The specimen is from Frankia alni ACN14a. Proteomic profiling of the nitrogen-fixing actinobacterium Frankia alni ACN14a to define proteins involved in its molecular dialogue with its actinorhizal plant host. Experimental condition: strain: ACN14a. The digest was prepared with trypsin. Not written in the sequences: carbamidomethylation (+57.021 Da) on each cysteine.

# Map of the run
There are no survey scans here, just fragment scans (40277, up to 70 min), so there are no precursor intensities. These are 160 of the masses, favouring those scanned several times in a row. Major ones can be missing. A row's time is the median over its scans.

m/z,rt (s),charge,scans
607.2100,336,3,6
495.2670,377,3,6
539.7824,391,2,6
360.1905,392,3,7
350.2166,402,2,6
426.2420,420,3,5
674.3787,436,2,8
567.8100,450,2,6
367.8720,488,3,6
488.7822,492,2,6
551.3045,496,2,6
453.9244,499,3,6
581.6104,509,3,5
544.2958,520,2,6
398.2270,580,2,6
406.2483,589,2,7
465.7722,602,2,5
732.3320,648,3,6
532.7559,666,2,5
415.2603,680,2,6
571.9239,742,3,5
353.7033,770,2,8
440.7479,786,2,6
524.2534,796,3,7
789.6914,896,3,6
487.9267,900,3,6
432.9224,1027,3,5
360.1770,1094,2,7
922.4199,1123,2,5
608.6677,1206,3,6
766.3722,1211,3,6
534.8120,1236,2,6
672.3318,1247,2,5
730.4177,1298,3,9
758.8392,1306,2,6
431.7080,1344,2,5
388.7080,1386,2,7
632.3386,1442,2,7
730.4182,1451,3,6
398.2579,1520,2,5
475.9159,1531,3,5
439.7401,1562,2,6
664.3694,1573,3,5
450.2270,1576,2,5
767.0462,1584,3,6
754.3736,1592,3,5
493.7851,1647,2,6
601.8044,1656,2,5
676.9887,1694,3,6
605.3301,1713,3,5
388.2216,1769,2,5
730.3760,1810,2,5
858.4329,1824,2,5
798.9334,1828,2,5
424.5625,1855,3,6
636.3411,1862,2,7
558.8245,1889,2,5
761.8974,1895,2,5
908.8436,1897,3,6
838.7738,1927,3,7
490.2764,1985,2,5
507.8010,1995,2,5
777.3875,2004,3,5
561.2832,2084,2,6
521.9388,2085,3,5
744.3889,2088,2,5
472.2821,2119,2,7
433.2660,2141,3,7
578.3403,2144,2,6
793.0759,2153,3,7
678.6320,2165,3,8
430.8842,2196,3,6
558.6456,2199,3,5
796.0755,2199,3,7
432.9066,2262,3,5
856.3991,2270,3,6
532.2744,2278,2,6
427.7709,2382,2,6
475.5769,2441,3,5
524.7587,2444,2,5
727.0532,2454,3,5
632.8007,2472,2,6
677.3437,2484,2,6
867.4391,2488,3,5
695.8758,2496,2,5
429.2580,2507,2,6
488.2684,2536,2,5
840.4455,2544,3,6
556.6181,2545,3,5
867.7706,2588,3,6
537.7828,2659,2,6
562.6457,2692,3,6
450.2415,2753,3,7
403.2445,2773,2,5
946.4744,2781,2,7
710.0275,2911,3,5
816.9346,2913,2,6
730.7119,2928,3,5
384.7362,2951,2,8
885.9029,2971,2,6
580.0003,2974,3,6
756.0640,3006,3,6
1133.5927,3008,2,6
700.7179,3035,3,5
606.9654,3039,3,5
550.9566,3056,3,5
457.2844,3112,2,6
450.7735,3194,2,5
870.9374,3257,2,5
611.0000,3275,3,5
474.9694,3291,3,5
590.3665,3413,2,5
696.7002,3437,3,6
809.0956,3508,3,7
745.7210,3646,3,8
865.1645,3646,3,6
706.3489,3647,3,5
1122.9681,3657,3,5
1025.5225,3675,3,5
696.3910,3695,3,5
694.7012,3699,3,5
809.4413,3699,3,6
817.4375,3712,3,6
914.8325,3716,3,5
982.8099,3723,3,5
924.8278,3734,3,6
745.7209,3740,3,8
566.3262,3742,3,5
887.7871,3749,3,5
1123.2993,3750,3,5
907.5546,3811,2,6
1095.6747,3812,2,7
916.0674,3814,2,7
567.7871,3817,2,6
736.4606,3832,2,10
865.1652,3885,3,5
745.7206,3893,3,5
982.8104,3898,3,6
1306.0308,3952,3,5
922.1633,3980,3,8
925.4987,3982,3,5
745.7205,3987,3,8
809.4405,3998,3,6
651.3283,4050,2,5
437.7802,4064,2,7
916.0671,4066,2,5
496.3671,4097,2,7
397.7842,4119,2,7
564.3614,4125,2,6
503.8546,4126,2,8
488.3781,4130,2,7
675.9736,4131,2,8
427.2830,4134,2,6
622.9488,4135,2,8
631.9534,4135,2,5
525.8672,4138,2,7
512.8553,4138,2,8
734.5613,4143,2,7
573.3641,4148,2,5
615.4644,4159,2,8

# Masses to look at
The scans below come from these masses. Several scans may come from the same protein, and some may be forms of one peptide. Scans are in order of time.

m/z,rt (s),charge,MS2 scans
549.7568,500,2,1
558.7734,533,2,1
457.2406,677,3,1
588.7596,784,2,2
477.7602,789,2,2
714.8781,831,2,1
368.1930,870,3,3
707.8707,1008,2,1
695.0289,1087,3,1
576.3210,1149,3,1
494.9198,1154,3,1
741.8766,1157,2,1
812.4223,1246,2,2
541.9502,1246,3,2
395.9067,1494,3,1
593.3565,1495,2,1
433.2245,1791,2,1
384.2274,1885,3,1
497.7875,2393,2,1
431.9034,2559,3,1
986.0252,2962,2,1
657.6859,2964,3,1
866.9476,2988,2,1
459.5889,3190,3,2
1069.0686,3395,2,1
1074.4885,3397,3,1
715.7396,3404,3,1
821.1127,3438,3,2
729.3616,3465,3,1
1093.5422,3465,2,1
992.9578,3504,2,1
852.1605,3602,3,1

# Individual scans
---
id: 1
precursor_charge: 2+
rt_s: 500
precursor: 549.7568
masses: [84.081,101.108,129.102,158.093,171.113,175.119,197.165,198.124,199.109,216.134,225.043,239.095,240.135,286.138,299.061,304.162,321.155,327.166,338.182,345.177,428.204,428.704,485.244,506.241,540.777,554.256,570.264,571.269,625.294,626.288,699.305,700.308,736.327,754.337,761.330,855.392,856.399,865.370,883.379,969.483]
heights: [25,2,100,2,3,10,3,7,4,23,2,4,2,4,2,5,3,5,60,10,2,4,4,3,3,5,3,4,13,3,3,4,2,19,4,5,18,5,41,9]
Rank 1: SKEEATDYR (0.99)
What each peak is: 338.182 y_2; 883.379 y_7; 84.081 K-NH3 immonium; 216.134 b_2; 754.337 y_6; 625.294 y_5; 345.177 b_3; 175.119 y_1; 198.124 b_2-H2O; 865.370 y_7-H2O; 327.166 b_3-H2O; 554.256 y_4; 761.330 b_7; 199.109 b_2-NH3; 506.241 y_8++; 321.155 y_2-NH3; 736.327 y_6-H2O; 101.108 K immonium; 158.093 y_1-NH3

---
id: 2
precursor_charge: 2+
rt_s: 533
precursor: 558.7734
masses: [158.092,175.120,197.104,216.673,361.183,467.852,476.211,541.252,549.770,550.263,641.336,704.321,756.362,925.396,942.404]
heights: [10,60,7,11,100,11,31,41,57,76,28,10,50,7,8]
Rank 1: QAGRLDDGER (0.90)
What each peak is: 361.183 y_3; 550.263 parent-NH3++; 175.120 y_1; 549.770 parent-H2O++; 756.362 b_7; 476.211 y_4; 641.336 b_6; 704.321 y_6; 158.092 y_1-NH3; 925.396 b_9-NH3

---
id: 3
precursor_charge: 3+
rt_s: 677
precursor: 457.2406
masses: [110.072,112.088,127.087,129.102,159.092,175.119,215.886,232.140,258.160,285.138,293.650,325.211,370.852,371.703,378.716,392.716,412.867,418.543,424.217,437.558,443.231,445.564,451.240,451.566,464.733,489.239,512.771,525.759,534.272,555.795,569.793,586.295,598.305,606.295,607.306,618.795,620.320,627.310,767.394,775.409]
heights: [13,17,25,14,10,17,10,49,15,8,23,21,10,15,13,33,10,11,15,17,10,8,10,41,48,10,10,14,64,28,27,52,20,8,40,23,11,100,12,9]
Rank 1: VWRGERPQEGR (0.99)
What each peak is: 627.310 y_10-NH3++; 534.272 y_9-NH3++; 586.295 y_5; 232.140 y_2; 464.733 y_8++; 451.566 parent-NH3+++; 392.716 b_6++; 569.793 b_9++; 293.650 y_5++; 598.305 b_10++; 112.088 R-NH3 immonium; 175.119 y_1; 371.703 y_6++; 258.160 a_2; 424.217 y_10+++; 767.394 b_6-NH3; 489.239 y_4; 159.092 W immonium; 451.240 parent-H2O+++; 285.138 y_5-NH3++

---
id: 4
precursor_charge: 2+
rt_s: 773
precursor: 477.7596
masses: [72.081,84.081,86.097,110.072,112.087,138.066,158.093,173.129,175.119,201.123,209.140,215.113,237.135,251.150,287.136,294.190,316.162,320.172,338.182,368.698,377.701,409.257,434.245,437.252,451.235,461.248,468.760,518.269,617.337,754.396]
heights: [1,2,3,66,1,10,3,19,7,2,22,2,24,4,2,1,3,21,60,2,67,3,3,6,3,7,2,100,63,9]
Rank 1: SLHVGGATGR (0.99)
What each peak is: 518.269 y_6; 377.701 y_8++; 110.072 H immonium; 617.337 y_7; 338.182 b_3; 237.135 HV internal; 209.140 HV-CO internal; 320.172 b_3-H2O; 173.129 a_2; 754.396 y_8; 175.119 y_1; 461.248 y_5; 437.252 b_4; 251.150 LH internal; 86.097 L/I immonium; 409.257 a_4; 158.093 y_1-NH3; 316.162 y_3-NH3; 434.245 y_9++; 201.123 b_2; 215.113 y_2-NH3; 287.136 GGAT internal; 368.698 y_8-H2O++; 112.087 R-NH3 immonium; 72.081 V immonium

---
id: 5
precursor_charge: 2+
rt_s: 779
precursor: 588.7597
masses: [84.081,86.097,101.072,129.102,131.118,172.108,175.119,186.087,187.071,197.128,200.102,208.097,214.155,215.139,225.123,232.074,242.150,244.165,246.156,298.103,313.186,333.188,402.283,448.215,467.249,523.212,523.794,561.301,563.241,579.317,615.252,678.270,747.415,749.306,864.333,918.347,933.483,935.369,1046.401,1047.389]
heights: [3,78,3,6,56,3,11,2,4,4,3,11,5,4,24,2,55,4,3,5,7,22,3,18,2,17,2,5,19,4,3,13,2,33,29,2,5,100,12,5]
Rank 1: LQADADDDSAR (0.99)
What each peak is: 935.369 y_9; 86.097 L/I immonium; 242.150 b_2; 749.306 y_7; 864.333 y_8; 225.123 b_2-NH3; 333.188 y_3; 563.241 y_5; 448.215 y_4; 523.212 y_10-H2O++; 678.270 y_6; 1046.401 y_10-NH3; 175.119 y_1; 313.186 b_3; 214.155 a_2; 187.071 AD internal; 246.156 y_2; 200.102 QA internal; 101.072 Q immonium; 172.108 QA-CO internal; 918.347 y_9-NH3

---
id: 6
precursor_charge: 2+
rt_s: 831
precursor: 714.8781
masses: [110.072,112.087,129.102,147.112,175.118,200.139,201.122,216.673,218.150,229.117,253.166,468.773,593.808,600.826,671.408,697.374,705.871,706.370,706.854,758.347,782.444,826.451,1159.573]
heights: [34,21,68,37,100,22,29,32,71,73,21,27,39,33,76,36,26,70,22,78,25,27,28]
Rank 1: VETYHQPDKIAK (0.90)
What each peak is: 758.347 b_6; 671.408 y_6; 229.117 b_2; 218.150 y_2; 706.370 parent-NH3++; 129.102 y_1-H2O; 147.112 y_1; 110.072 H immonium; 600.826 y_10++; 201.122 a_2; 705.871 parent-H2O++; 782.444 y_7-NH3; 200.139 y_2-H2O

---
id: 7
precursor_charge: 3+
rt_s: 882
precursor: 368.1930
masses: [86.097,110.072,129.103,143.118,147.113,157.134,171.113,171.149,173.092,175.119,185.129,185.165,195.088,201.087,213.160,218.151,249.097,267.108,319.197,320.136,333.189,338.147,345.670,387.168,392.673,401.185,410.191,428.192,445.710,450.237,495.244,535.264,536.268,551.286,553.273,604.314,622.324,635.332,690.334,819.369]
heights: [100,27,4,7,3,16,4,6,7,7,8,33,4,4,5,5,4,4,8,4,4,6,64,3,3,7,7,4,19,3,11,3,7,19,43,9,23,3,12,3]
Rank 1: LVAEHGYTGR (0.99)
What each peak is: 86.097 L/I immonium; 345.670 y_6++; 553.273 y_5; 185.165 a_2; 110.072 H immonium; 445.710 y_8++; 690.334 y_6; 495.244 y_9++; 401.185 y_7-H2O++; 410.191 y_7++; 143.118 VA-CO internal; 175.119 y_1; 173.092 AE-CO internal; 338.147 AEH internal; 213.160 b_2; 333.189 y_3; 171.113 VA internal; 195.088 HG internal; 320.136 AEH-H2O internal; 249.097 EH-H2O internal; 267.108 EH internal; 201.087 AE internal; 535.264 y_5-H2O; 819.369 y_7

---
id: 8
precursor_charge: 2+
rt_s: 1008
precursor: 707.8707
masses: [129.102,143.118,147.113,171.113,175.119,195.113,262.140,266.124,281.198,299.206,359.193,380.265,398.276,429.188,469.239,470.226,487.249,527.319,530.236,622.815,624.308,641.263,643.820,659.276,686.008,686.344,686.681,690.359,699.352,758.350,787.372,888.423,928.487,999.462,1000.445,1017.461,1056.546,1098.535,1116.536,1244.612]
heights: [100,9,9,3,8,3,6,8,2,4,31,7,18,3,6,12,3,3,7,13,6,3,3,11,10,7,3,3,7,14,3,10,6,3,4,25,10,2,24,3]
Rank 1: GLKVETYHQPDK (0.99)
What each peak is: 129.102 y_1-H2O; 359.193 y_3; 1017.461 y_8; 1116.536 y_9; 398.276 b_4; 622.815 y_10++; 470.226 y_4-NH3; 888.423 y_7; 1056.546 b_9; 147.113 y_1; 143.118 a_2; 266.124 HQ internal; 380.265 b_4-H2O; 699.352 parent-NH3++; 530.236 TYHQ internal; 469.239 y_4-H2O; 928.487 b_8; 624.308 y_5; 262.140 y_2; 299.206 b_3; 1000.445 y_8-NH3; 787.372 y_6; 527.319 b_5; 487.249 y_4; 999.462 y_8-H2O; 429.188 YHQ internal; 1244.612 y_10; 171.113 b_2; 281.198 b_3-H2O

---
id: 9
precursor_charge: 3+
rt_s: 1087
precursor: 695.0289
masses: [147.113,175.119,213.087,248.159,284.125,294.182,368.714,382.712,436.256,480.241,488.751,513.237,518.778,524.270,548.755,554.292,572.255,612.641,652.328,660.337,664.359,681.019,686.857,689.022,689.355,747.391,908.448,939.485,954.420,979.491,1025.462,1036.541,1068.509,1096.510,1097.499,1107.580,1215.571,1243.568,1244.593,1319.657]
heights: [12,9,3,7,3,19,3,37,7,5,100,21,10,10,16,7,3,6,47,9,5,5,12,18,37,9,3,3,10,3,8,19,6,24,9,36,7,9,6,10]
Rank 1: RRPAPGEPDAPFGTRTETK (0.90)
What each peak is: 488.751 b_9++; 382.712 b_7++; 689.355 parent-NH3+++; 1107.580 y_10; 1036.541 y_9; 689.022 parent-H2O+++; 147.113 y_1; 524.270 b_10++; 1319.657 y_12; 518.778 y_9++; 747.391 b_7-NH3; 660.337 y_12++; 248.159 y_2; 554.292 y_10++; 480.241 b_9-NH3++; 284.125 PGE internal; 939.485 y_8; 213.087 PD internal

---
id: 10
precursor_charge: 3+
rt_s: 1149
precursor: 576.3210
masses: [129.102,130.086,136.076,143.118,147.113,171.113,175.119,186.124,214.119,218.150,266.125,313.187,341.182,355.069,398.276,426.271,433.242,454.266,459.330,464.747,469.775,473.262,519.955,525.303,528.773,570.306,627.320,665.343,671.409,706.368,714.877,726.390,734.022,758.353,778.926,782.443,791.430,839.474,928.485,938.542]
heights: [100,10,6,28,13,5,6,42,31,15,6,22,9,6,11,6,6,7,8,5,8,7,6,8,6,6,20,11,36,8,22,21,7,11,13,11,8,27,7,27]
Relative to scan 6, this peptide measures about 298.20 Da heavier. Recurring here: that scan's y_1, y_2 and y_6.
Rank 1: GLKVETYHQPDKIAK (0.99)
What each peak is: 129.102 y_1-H2O; 671.409 y_6; 143.118 a_2; 714.877 y_12++; 218.150 y_2; 778.926 y_13++; 147.113 y_1; 782.443 y_7-NH3; 398.276 b_4; 665.343 y_11++; 130.086 y_1-NH3; 341.182 PDK internal; 791.430 b_7; 706.368 y_12-NH3++; 525.303 PDKIA internal; 459.330 y_4; 454.266 PDKI internal; 928.485 b_8; 528.773 b_9++; 136.076 Y immonium; 464.747 b_8++; 171.113 b_2

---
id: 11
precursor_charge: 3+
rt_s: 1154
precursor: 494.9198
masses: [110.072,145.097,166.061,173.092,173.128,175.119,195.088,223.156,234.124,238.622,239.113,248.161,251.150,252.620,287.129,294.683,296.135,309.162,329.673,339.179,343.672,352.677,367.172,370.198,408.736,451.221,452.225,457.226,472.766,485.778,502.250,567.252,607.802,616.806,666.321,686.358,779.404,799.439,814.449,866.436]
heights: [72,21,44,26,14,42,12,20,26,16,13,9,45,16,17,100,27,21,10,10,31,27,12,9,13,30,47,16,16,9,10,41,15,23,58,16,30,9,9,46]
Rank 1: IHGATHSLVDYNR (0.99)
What each peak is: 110.072 H immonium; 666.321 y_5; 452.225 y_3; 866.436 y_7; 251.150 b_2; 175.119 y_1; 567.252 y_4; 343.672 b_7-H2O++; 779.404 y_6; 352.677 b_7++; 173.092 AT internal; 616.806 y_11++; 309.162 b_6++; 145.097 AT-CO internal; 223.156 a_2; 457.226 y_12+++; 607.802 y_11-H2O++; 239.113 TH internal; 195.088 HG internal; 367.172 HGAT internal; 502.250 y_8++

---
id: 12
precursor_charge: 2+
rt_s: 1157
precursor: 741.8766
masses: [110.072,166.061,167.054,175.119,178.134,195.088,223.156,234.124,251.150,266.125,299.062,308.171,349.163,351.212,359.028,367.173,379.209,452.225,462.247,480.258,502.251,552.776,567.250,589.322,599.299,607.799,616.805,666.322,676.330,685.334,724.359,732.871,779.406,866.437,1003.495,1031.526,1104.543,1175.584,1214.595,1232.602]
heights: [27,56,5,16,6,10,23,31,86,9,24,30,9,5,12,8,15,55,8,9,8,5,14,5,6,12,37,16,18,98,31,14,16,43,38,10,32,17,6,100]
The same neutral mass as scan 11, in a different charge state and at about the same time. Recurring here: scan 11's y_1, y_3, y_4, y_5, y_6, y_7, y_8++ and y_11++.
Rank 1: IHGATHSLVDYNR (0.99)
What each peak is: 1232.602 y_11; 685.334 y_12++; 251.150 b_2; 452.225 y_3; 866.437 y_7; 1003.495 y_8; 616.805 y_11++; 1104.543 y_9; 308.171 b_3; 110.072 H immonium; 223.156 a_2; 676.330 y_12-H2O++; 1175.584 y_10; 666.322 y_5; 779.406 y_6; 175.119 y_1; 379.209 b_4; 732.871 parent-H2O++; 567.250 y_4; 607.799 y_11-H2O++; 1031.526 b_10; 195.088 HG internal; 266.125 HGA internal; 480.258 b_5; 462.247 b_5-H2O; 502.251 y_8++; 367.173 HGAT internal; 1214.595 y_11-H2O; 552.776 y_9++; 351.212 a_4

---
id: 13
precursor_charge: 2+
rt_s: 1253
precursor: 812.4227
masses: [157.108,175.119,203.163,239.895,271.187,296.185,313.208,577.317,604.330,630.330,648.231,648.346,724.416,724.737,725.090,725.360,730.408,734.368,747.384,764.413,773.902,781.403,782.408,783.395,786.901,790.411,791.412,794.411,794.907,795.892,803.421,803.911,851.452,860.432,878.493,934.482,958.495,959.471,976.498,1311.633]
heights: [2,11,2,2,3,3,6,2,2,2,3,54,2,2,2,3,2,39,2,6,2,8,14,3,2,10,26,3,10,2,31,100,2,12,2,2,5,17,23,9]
Relative to scan 9, the neutral mass is about 459.23 Da lighter. Moved by the same mass: scan 9's y_9 to 577.317 (y_5 here), y_10 to 648.346 (y_6 here), y_12 to 860.432 (y_8 here).
Rank 1: RRPAPGEPDAPFGTR (0.90)
What each peak is: 803.911 parent-NH3++; 648.346 y_6; 734.368 y_14++; 803.421 parent-H2O++; 976.498 b_9; 959.471 b_9-NH3; 860.432 y_8; 175.119 y_1; 1311.633 y_13; 764.413 b_7; 313.208 b_2; 958.495 b_9-H2O; 296.185 b_2-NH3; 725.360 b_14++; 157.108 y_1-H2O; 747.384 b_7-NH3; 577.317 y_5; 630.330 y_6-H2O

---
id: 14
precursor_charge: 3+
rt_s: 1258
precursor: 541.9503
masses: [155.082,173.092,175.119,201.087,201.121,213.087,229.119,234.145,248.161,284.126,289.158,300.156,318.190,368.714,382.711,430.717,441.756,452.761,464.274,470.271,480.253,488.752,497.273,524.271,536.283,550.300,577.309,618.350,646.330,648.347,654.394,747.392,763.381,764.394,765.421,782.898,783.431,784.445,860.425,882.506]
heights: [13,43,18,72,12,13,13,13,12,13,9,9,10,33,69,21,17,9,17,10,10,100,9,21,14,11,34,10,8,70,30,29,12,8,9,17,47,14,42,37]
The same neutral mass as scan 13, at another charge and at about the same time. Shared peaks include that scan's y_1, y_5, y_6 and y_8.
Rank 1: RRPAPGEPDAPFGTR (0.99)
What each peak is: 488.752 b_9++; 648.347 y_6; 382.711 b_7++; 860.425 y_8; 577.309 y_5; 747.392 b_7-NH3; 524.271 b_10++; 430.717 y_8++; 175.119 y_1; 464.274 b_4-NH3; 155.082 PG internal; 213.087 PD internal; 284.126 PGE internal; 618.350 b_6-NH3; 480.253 y_4; 318.190 b_6++; 289.158 y_5++; 646.330 b_12++

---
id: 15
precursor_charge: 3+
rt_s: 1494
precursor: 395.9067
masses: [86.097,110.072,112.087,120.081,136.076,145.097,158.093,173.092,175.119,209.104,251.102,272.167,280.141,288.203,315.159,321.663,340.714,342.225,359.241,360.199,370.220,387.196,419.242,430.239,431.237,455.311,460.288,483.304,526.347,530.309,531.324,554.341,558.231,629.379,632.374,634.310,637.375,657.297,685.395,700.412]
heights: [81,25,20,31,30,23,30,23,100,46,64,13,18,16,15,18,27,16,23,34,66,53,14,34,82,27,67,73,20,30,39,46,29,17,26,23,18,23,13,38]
Rank 1: RAAALATATALR (0.99)
What each peak is: 175.119 y_1; 86.097 L/I immonium; 483.304 b_5; 460.288 y_4; 370.220 b_4; 554.341 b_6; 531.324 y_5; 158.093 y_1-NH3; 455.311 a_5; 632.374 y_6; 145.097 AT-CO internal; 359.241 y_3; 173.092 AT internal; 526.347 a_6; 112.087 R-NH3 immonium; 637.375 b_7-H2O; 342.225 a_4; 288.203 y_2; 685.395 y_7-H2O

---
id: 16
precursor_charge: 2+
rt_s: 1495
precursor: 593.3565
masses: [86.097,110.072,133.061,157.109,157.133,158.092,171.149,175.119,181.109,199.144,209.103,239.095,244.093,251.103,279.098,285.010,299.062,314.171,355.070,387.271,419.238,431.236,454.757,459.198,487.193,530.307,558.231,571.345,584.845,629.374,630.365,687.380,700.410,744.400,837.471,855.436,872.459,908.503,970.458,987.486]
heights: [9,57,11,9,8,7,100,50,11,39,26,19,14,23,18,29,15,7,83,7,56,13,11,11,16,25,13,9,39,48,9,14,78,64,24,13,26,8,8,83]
Rank 1: RAAALATATALR (0.60) or something unlisted (0.40)
What each peak is: 175.119 y_1; 584.845 parent-NH3++; 86.097 L/I immonium; 157.109 y_1-H2O; 158.092 y_1-NH3
Looks chimeric with: DYAHAVVANAR [z=2] - 279.098 b_2; 431.236 y_4; 487.193 b_4; 530.307 y_5; 558.231 b_5; 629.374 y_6; 700.410 y_7; 837.471 y_8; 908.503 y_9

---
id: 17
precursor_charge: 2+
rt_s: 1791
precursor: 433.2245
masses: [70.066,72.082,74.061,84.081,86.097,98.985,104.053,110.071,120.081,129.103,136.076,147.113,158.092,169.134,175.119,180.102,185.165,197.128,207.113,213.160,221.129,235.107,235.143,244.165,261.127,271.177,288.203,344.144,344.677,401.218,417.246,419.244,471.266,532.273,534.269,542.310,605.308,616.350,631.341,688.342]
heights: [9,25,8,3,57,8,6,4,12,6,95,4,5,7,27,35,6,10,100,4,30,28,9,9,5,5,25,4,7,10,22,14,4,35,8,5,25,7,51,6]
Rank 1: AYVDELR (0.99)
What each peak is: 207.113 a_2; 136.076 Y immonium; 86.097 L/I immonium; 631.341 y_5; 532.273 y_4; 235.107 b_2; 175.119 y_1; 288.203 y_2; 72.082 V immonium; 417.246 y_3; 158.092 y_1-NH3; 271.177 y_2-NH3; 344.144 VDE internal

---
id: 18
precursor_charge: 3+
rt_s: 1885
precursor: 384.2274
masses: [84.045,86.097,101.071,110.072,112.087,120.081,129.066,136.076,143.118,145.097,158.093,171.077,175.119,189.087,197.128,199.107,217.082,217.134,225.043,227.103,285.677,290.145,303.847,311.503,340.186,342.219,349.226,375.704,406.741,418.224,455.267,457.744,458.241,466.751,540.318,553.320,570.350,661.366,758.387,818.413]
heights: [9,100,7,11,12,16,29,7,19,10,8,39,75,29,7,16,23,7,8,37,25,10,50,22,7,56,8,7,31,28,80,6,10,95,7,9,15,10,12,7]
Rank 1: AGLPELPAARR (0.99)
What each peak is: 86.097 L/I immonium; 455.267 y_8++; 175.119 y_1; 342.219 y_6++; 303.847 y_8+++; 227.103 PE internal; 406.741 y_7++; 129.066 b_2; 285.677 y_5++; 199.107 PE-CO internal; 570.350 y_5; 112.087 R-NH3 immonium; 84.045 E-H2O immonium; 553.320 y_5-NH3; 158.093 y_1-NH3; 340.186 LPE internal; 540.318 y_10++; 101.071 a_2

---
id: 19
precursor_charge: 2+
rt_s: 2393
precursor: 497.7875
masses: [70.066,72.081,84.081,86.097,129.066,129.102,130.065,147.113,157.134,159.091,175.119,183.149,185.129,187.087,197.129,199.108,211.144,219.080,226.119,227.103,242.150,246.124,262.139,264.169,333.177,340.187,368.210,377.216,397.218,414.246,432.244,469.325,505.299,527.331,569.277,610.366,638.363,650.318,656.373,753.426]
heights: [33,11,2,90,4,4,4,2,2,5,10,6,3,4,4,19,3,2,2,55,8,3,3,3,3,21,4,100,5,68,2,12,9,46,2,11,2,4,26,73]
Relative to scan 18, this peptide measures about 156.10 Da lighter. The peaks in common include scan 18's b_2 and y_1. Shifted by that mass, divided by the ion's charge: that scan's y_5 to 414.246 (y_4 here), y_6++ to 264.169 (y_5++ here), y_8++ to 377.216 (y_7++ here).
Rank 1: AGLPELPAAR (0.99)
What each peak is: 377.216 y_7++; 86.097 L/I immonium; 753.426 y_7; 414.246 y_4; 227.103 PE internal; 527.331 y_5; 70.066 P immonium; 656.373 y_6; 340.187 LPE internal; 199.108 PE-CO internal; 175.119 y_1; 242.150 b_3; 183.149 LP-CO internal; 397.218 y_4-NH3; 368.210 y_7-H2O++; 129.066 b_2; 211.144 LP internal; 264.169 y_5++; 638.363 y_6-H2O

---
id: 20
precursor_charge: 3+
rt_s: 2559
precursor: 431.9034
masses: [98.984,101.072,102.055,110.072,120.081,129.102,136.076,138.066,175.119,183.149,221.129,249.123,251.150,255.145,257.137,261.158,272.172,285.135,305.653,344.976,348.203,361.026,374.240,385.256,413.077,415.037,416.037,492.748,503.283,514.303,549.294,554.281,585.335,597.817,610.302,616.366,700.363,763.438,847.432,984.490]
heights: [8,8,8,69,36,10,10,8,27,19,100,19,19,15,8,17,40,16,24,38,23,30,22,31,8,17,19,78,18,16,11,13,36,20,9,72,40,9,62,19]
Rank 1: VPLHFDAELPR (0.99)
What each peak is: 492.748 y_8++; 110.072 H immonium; 847.432 y_7; 700.363 y_6; 272.172 y_2; 585.335 y_5; 120.081 F immonium; 385.256 y_3; 175.119 y_1; 348.203 PLH internal; 597.817 y_10++; 984.490 y_8; 251.150 LH internal; 285.135 HF internal; 514.303 y_4; 255.145 y_2-NH3; 549.294 y_9++; 610.302 PLHFD internal; 102.055 E immonium; 257.137 HF-CO internal

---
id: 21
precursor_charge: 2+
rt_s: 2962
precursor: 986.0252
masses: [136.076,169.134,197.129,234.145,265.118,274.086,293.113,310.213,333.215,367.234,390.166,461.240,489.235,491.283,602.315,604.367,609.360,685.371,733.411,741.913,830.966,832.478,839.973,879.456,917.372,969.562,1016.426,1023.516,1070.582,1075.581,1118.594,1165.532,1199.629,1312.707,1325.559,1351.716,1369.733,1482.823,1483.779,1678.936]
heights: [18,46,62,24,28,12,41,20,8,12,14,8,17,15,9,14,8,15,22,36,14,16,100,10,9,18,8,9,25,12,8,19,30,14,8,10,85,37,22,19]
Rank 1: YEPVIGLETHVELGTVSK (0.99)
What each peak is: 839.973 y_16++; 1369.733 y_13; 197.129 PV internal; 169.134 PV-CO internal; 293.113 b_2; 1482.823 y_14; 741.913 y_14++; 1199.629 y_11; 265.118 a_2; 1070.582 y_10; 234.145 y_2; 733.411 y_7; 310.213 PVI internal; 1678.936 y_16; 136.076 Y immonium; 489.235 b_4; 832.478 y_8; 685.371 y_13++; 491.283 y_5; 1312.707 y_12; 390.166 b_3; 830.966 y_16-H2O++; 604.367 y_6; 367.234 PVIG internal; 1351.716 y_13-H2O; 602.315 b_5; 609.360 PVIGLE internal; 333.215 y_3; 461.240 a_4

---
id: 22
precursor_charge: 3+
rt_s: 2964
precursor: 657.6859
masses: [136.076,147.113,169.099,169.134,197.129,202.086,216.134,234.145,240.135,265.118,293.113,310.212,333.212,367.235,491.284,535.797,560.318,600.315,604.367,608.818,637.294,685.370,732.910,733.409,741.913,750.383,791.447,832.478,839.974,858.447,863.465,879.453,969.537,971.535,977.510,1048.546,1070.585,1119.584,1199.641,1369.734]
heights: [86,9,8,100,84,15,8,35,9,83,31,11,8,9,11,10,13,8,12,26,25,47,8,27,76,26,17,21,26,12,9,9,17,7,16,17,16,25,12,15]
Same neutral mass as scan 21, in a different charge state and at about the same time. Shared peaks include that scan's y_6, y_7, y_8, y_10, y_13, y_13++, y_14++ and y_16++.
Rank 1: YEPVIGLETHVELGTVSK (0.99)
What each peak is: 136.076 Y immonium; 265.118 a_2; 741.913 y_14++; 685.370 y_13++; 234.145 y_2; 293.113 b_2; 733.409 y_7; 839.974 y_16++; 832.478 y_8; 791.447 y_15++; 969.537 y_9; 1070.585 y_10; 1369.734 y_13; 560.318 y_16+++; 604.367 y_6; 310.212 PVI internal; 491.284 y_5; 535.797 y_10++; 147.113 y_1; 367.235 PVIG internal; 600.315 y_11++; 732.910 y_14-H2O++; 216.134 y_2-H2O; 333.212 y_3
Looks chimeric with: VPAANLIGEEFR [z=2] - 197.129 b_2; 637.294 y_5; 750.383 y_6; 863.465 y_7; 977.510 y_8; 1048.546 y_9; 1119.584 y_10

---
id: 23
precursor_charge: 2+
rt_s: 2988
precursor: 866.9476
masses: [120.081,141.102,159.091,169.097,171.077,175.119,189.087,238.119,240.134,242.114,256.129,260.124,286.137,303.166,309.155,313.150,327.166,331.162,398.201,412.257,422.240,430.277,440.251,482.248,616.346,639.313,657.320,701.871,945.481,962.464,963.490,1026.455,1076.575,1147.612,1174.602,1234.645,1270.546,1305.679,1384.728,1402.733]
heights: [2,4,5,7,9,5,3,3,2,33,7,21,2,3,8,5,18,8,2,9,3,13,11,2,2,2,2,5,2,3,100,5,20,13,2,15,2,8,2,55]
Rank 1: STAAPASALPSYADALAR (0.99)
What each peak is: 963.490 y_9; 1402.733 y_14; 242.114 b_3-H2O; 260.124 b_3; 1076.575 y_10; 327.166 APAS internal; 1234.645 y_12; 430.277 y_4; 1147.612 y_11; 440.251 PASAL internal; 171.077 b_2-H2O; 331.162 b_4; 1305.679 y_13; 256.129 PAS internal; 169.097 AP internal; 701.871 y_14++; 175.119 y_1; 313.150 b_4-H2O; 141.102 AP-CO internal; 238.119 PAS-H2O internal; 189.087 b_2; 303.166 a_4; 639.313 b_8-H2O; 945.481 y_9-H2O; 616.346 y_6; 482.248 y_9++; 1384.728 y_14-H2O; 240.134 AAP internal; 657.320 b_8

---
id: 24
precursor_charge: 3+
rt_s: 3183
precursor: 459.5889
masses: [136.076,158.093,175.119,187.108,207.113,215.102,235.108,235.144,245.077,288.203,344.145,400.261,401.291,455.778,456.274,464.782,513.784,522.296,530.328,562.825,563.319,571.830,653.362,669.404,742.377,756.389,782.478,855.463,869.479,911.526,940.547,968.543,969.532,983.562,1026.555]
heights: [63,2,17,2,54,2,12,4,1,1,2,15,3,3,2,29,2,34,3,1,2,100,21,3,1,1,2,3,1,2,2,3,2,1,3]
Compared with scan 17, this peptide measures about 511.31 Da heavier. Recurring here: that scan's b_2, y_1 and y_2.
Rank 1: AYVDELRELIR (0.99)
What each peak is: 571.830 y_9++; 136.076 Y immonium; 207.113 a_2; 522.296 y_8++; 464.782 y_7++; 653.362 y_10++; 175.119 y_1; 400.261 y_6++; 235.108 b_2; 1026.555 y_8-NH3; 455.778 y_7-H2O++; 401.291 y_3; 669.404 y_5-NH3; 530.328 y_4; 215.102 VD internal; 158.093 y_1-NH3; 513.784 y_8-NH3++; 563.319 y_9-NH3++; 456.274 y_7-NH3++; 911.526 y_7-NH3; 344.145 VDE internal; 187.108 VD-CO internal; 288.203 y_2; 245.077 DE internal; 562.825 y_9-H2O++

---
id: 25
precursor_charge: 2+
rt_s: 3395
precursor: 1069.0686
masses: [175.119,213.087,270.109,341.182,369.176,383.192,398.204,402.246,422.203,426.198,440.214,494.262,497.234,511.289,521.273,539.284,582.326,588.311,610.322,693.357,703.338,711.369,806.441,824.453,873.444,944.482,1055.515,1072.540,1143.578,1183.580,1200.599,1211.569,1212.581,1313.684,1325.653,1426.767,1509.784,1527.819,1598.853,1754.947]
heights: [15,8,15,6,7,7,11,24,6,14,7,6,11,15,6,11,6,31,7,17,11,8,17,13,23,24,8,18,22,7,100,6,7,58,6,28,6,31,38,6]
Rank 1: IGPDGVATLLGAQAGLDADQVR (0.99)
What each peak is: 1200.599 y_12; 1313.684 y_13; 1598.853 y_16; 1527.819 y_15; 588.311 y_5; 1426.767 y_14; 402.246 y_3; 944.482 y_9; 873.444 y_8; 1143.578 y_11; 1072.540 y_10; 806.441 b_9-H2O; 693.357 b_8-H2O; 270.109 GPD internal; 175.119 y_1; 511.289 a_6; 824.453 b_9; 539.284 b_6; 703.338 y_6; 213.087 PD internal; 1055.515 y_10-NH3; 711.369 b_8; 440.214 b_5; 610.322 b_7; 369.176 PDGV internal; 383.192 b_4; 1183.580 y_12-NH3; 582.326 a_7; 422.203 b_5-H2O; 521.273 b_6-H2O; 1754.947 y_18

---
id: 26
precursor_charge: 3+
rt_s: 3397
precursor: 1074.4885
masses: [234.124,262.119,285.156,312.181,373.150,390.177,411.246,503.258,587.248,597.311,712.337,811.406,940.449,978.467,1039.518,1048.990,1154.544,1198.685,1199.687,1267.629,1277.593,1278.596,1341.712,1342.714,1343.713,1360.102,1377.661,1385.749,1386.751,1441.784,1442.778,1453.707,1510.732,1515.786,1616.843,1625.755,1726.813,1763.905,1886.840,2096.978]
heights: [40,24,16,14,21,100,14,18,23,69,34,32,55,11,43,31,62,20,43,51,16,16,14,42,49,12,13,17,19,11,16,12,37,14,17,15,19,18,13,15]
Rank 1: NFQISQYDEPLCTDGWLDVEVDGEVHR (0.99)
What each peak is: 390.177 b_3; 597.311 y_5; 1154.544 y_10; 940.449 y_8; 1267.629 y_11; 1039.518 y_9; 234.124 a_2; 1510.732 y_13; 712.337 y_6; 811.406 y_7; 1048.990 y_18++; 262.119 b_2; 587.248 PLCTD internal; 373.150 b_3-NH3; 1726.813 y_15; 503.258 b_4; 2096.978 y_18; 1625.755 y_14; 411.246 y_3; 312.181 y_2; 1886.840 y_16; 1453.707 y_12; 1360.102 y_23++

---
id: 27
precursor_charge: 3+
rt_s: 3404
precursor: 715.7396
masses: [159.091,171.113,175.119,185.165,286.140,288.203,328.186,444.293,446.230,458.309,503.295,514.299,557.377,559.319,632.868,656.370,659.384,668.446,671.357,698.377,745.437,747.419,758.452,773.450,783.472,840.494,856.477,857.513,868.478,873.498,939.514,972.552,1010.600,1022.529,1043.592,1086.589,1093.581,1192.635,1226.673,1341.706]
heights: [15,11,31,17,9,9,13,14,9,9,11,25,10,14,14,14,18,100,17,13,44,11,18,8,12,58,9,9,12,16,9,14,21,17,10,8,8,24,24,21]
Rank 1: KVLQGFYEGLGIGDPLAVIR (0.90)
What each peak is: 668.446 y_6; 840.494 y_8; 175.119 y_1; 1192.635 b_11; 1010.600 y_10; 1022.529 b_9; 656.370 b_6-NH3; 783.472 y_7; 171.113 GL internal; 286.140 IGD internal; 458.309 y_4; 288.203 y_2
Looks chimeric with: VIDLYSVKPVDAATLLEAAR [z=3] - 328.186 b_3; 559.319 y_5; 773.450 y_7; 1226.673 y_12

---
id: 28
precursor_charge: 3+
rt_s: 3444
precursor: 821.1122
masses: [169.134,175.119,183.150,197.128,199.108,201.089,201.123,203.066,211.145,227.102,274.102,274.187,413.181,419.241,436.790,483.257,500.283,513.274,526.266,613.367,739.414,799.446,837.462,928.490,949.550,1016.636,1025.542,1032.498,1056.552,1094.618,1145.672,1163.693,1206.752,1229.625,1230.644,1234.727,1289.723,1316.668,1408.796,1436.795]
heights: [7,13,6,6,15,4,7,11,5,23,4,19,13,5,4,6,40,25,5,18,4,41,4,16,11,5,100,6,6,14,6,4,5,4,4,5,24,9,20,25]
Rank 1: SDAPIVRPLPVSGFPEWLPEVR (0.99)
What each peak is: 1025.542 y_8; 799.446 y_6; 500.283 y_4; 1436.795 b_14; 513.274 y_8++; 1289.723 b_13; 227.102 PE internal; 1408.796 a_14; 274.187 y_2; 613.367 y_5; 928.490 y_7; 199.108 PE-CO internal; 1094.618 y_19++; 413.181 PEW internal; 175.119 y_1; 203.066 b_2; 949.550 b_9; 1316.668 y_11; 169.134 PV-CO internal; 183.150 PI-CO internal; 483.257 y_4-NH3; 1145.672 b_11; 197.128 PV internal; 526.266 PEWL internal; 211.145 PI internal; 739.414 b_7; 1229.625 y_10; 274.102 b_3

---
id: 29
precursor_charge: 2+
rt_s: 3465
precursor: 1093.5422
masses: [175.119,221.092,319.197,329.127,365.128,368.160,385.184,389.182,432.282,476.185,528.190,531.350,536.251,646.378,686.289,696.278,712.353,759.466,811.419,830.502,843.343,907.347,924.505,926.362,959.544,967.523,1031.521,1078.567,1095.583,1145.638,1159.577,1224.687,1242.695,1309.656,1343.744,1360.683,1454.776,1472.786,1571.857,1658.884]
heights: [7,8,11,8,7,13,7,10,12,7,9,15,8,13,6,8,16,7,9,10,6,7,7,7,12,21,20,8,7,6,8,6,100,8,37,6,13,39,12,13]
Rank 1: YGFCSVETPSVEALDVLTAK (0.99)
What each peak is: 1242.695 y_12; 1472.786 y_14; 1343.744 y_13; 531.350 y_5; 368.160 b_3; 1658.884 y_16; 646.378 y_6; 1454.776 y_14-H2O; 1571.857 y_15; 959.544 y_9; 432.282 y_4; 319.197 y_3; 830.502 y_8; 528.190 b_4; 221.092 b_2; 696.278 b_6-H2O; 759.466 y_7; 365.128 GFC internal; 476.185 CSVE internal; 843.343 b_7; 1145.638 y_11; 1224.687 y_12-H2O

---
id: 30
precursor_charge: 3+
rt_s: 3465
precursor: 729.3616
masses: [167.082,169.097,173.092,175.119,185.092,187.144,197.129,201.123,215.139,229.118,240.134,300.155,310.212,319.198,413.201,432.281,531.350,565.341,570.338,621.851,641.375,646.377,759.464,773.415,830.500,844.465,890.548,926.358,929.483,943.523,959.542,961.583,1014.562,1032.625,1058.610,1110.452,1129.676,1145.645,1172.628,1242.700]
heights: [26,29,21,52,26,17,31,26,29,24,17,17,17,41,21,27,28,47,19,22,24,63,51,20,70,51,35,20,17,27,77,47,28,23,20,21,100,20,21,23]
The same neutral mass as scan 29, at another charge and at about the same time. Shared peaks include scan 29's y_4, y_5, y_6, y_7, y_8, y_9, y_11 and y_12.
Rank 1: YGFCSVETPSVEALDVLTAK (0.99)
What each peak is: 959.542 y_9; 830.500 y_8; 646.377 y_6; 759.464 y_7; 319.198 y_3; 531.350 y_5; 432.281 y_4; 201.123 y_2-NH3; 1242.700 y_12; 621.851 y_12++; 1110.452 b_10-H2O; 413.201 PSVE internal; 1145.645 y_11; 1058.610 y_10; 300.155 VEA internal

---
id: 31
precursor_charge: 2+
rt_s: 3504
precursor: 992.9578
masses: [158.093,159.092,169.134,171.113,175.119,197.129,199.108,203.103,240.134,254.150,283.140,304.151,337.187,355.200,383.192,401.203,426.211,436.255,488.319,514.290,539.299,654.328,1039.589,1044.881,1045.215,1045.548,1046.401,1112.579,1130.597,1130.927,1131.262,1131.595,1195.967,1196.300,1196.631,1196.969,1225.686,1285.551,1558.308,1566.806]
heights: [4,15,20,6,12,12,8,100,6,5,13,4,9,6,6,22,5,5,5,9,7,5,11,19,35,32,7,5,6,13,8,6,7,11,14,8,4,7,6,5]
Rank 1: NMATGDQAAADPAAWLPTPS (0.90)
What each peak is: 203.103 y_2; 401.203 y_4; 159.092 W immonium; 514.290 y_5; 539.299 PAAWL internal; 1285.551 b_14; 240.134 PAA internal; 383.192 y_4-H2O; 426.211 PAAW internal; 304.151 y_3

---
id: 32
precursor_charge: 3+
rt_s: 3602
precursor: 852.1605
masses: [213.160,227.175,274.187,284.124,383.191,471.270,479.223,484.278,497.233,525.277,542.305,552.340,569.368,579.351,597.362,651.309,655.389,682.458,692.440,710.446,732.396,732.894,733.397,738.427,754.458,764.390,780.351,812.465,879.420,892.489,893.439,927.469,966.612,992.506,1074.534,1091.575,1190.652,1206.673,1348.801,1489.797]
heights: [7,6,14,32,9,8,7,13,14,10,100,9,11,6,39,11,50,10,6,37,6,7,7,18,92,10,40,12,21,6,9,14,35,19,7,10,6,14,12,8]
Rank 1: LLAEGLLPSGPASPADVLVVIPAAQR (0.90)
What each peak is: 542.305 y_5; 754.458 y_7; 655.389 y_6; 597.362 b_6; 710.446 b_7; 966.612 y_9; 284.124 PAD internal; 497.233 PSGPAS internal; 1206.673 b_13; 484.278 b_5; 1348.801 y_13; 569.368 a_6; 525.277 y_5-NH3; 383.191 PADV internal; 1489.797 b_16; 213.160 VL internal; 227.175 b_2; 579.351 b_6-H2O; 692.440 b_7-H2O

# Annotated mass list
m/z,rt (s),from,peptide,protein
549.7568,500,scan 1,SKEEATDYR,gatB
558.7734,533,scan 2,QAGRLDDGER,gatB
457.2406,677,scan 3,VWRGERPQEGR,hisS
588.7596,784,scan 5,LQADADDDSAR,hisS
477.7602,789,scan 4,SLHVGGATGR,gatB
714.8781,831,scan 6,VETYHQPDKIAK,hisS
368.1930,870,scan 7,LVAEHGYTGR,gatB
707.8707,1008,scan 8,GLKVETYHQPDK,hisS
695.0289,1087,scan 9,RRPAPGEPDAPFGTRTETK,gatB
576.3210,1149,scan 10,GLKVETYHQPDKIAK,hisS
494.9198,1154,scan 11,IHGATHSLVDYNR,gatB
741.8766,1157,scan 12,IHGATHSLVDYNR,gatB
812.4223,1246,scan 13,RRPAPGEPDAPFGTR,gatB
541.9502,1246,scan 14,RRPAPGEPDAPFGTR,gatB
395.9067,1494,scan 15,RAAALATATALR,hisS
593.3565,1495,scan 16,RAAALATATALR (uncertain),"hisS, if the peptide is right"
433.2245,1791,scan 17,AYVDELR,gatB
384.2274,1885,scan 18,AGLPELPAARR,gatB
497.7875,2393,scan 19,AGLPELPAAR,gatB
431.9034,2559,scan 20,VPLHFDAELPR,hisS
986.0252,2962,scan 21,YEPVIGLETHVELGTVSK,gatB
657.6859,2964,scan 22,YEPVIGLETHVELGTVSK,gatB
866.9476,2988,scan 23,STAAPASALPSYADALAR,gatB
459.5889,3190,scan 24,AYVDELRELIR,gatB
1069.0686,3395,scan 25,IGPDGVATLLGAQAGLDADQVR,hisS
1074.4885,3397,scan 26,NFQISQYDEPLCTDGWLDVEVDGEVHR,gatB
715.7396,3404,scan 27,KVLQGFYEGLGIGDPLAVIR,hisS
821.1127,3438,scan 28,SDAPIVRPLPVSGFPEWLPEVR,hisS
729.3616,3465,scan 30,YGFCSVETPSVEALDVLTAK,hisS
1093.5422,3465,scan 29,YGFCSVETPSVEALDVLTAK,hisS
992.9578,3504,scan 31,NMATGDQAAADPAAWLPTPS,hisS
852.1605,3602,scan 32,LLAEGLLPSGPASPADVLVVIPAAQR,hisS

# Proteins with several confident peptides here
- Scans 1, 2, 4, 7, 9, 11, 12, 13, 14, 17, 18, 19, 21, 22, 23, 24 and 26: 14 peptides of Aspartyl/glutamyl-tRNA(Asn/Gln) amidotransferase subunit B (gatB, Q0RDI4). These scans cover residues 2-37, 106-132, 147-169, 191-201, 225-243, 262-271, 291-299, 321-331 and 334-343 of its 505 residues.
- Scans 3, 5, 6, 8, 10, 15, 20, 25, 27, 28, 29, 30, 31 and 32: 13 peptides of Histidine--tRNA ligase (hisS, Q0RDU0). These scans cover residues 2-23, 40-59, 72-82, 116-126, 143-153, 175-194, 202-223, 339-376, 379-393 and 421-440 of its 440 residues. Scan 16 may belong here too.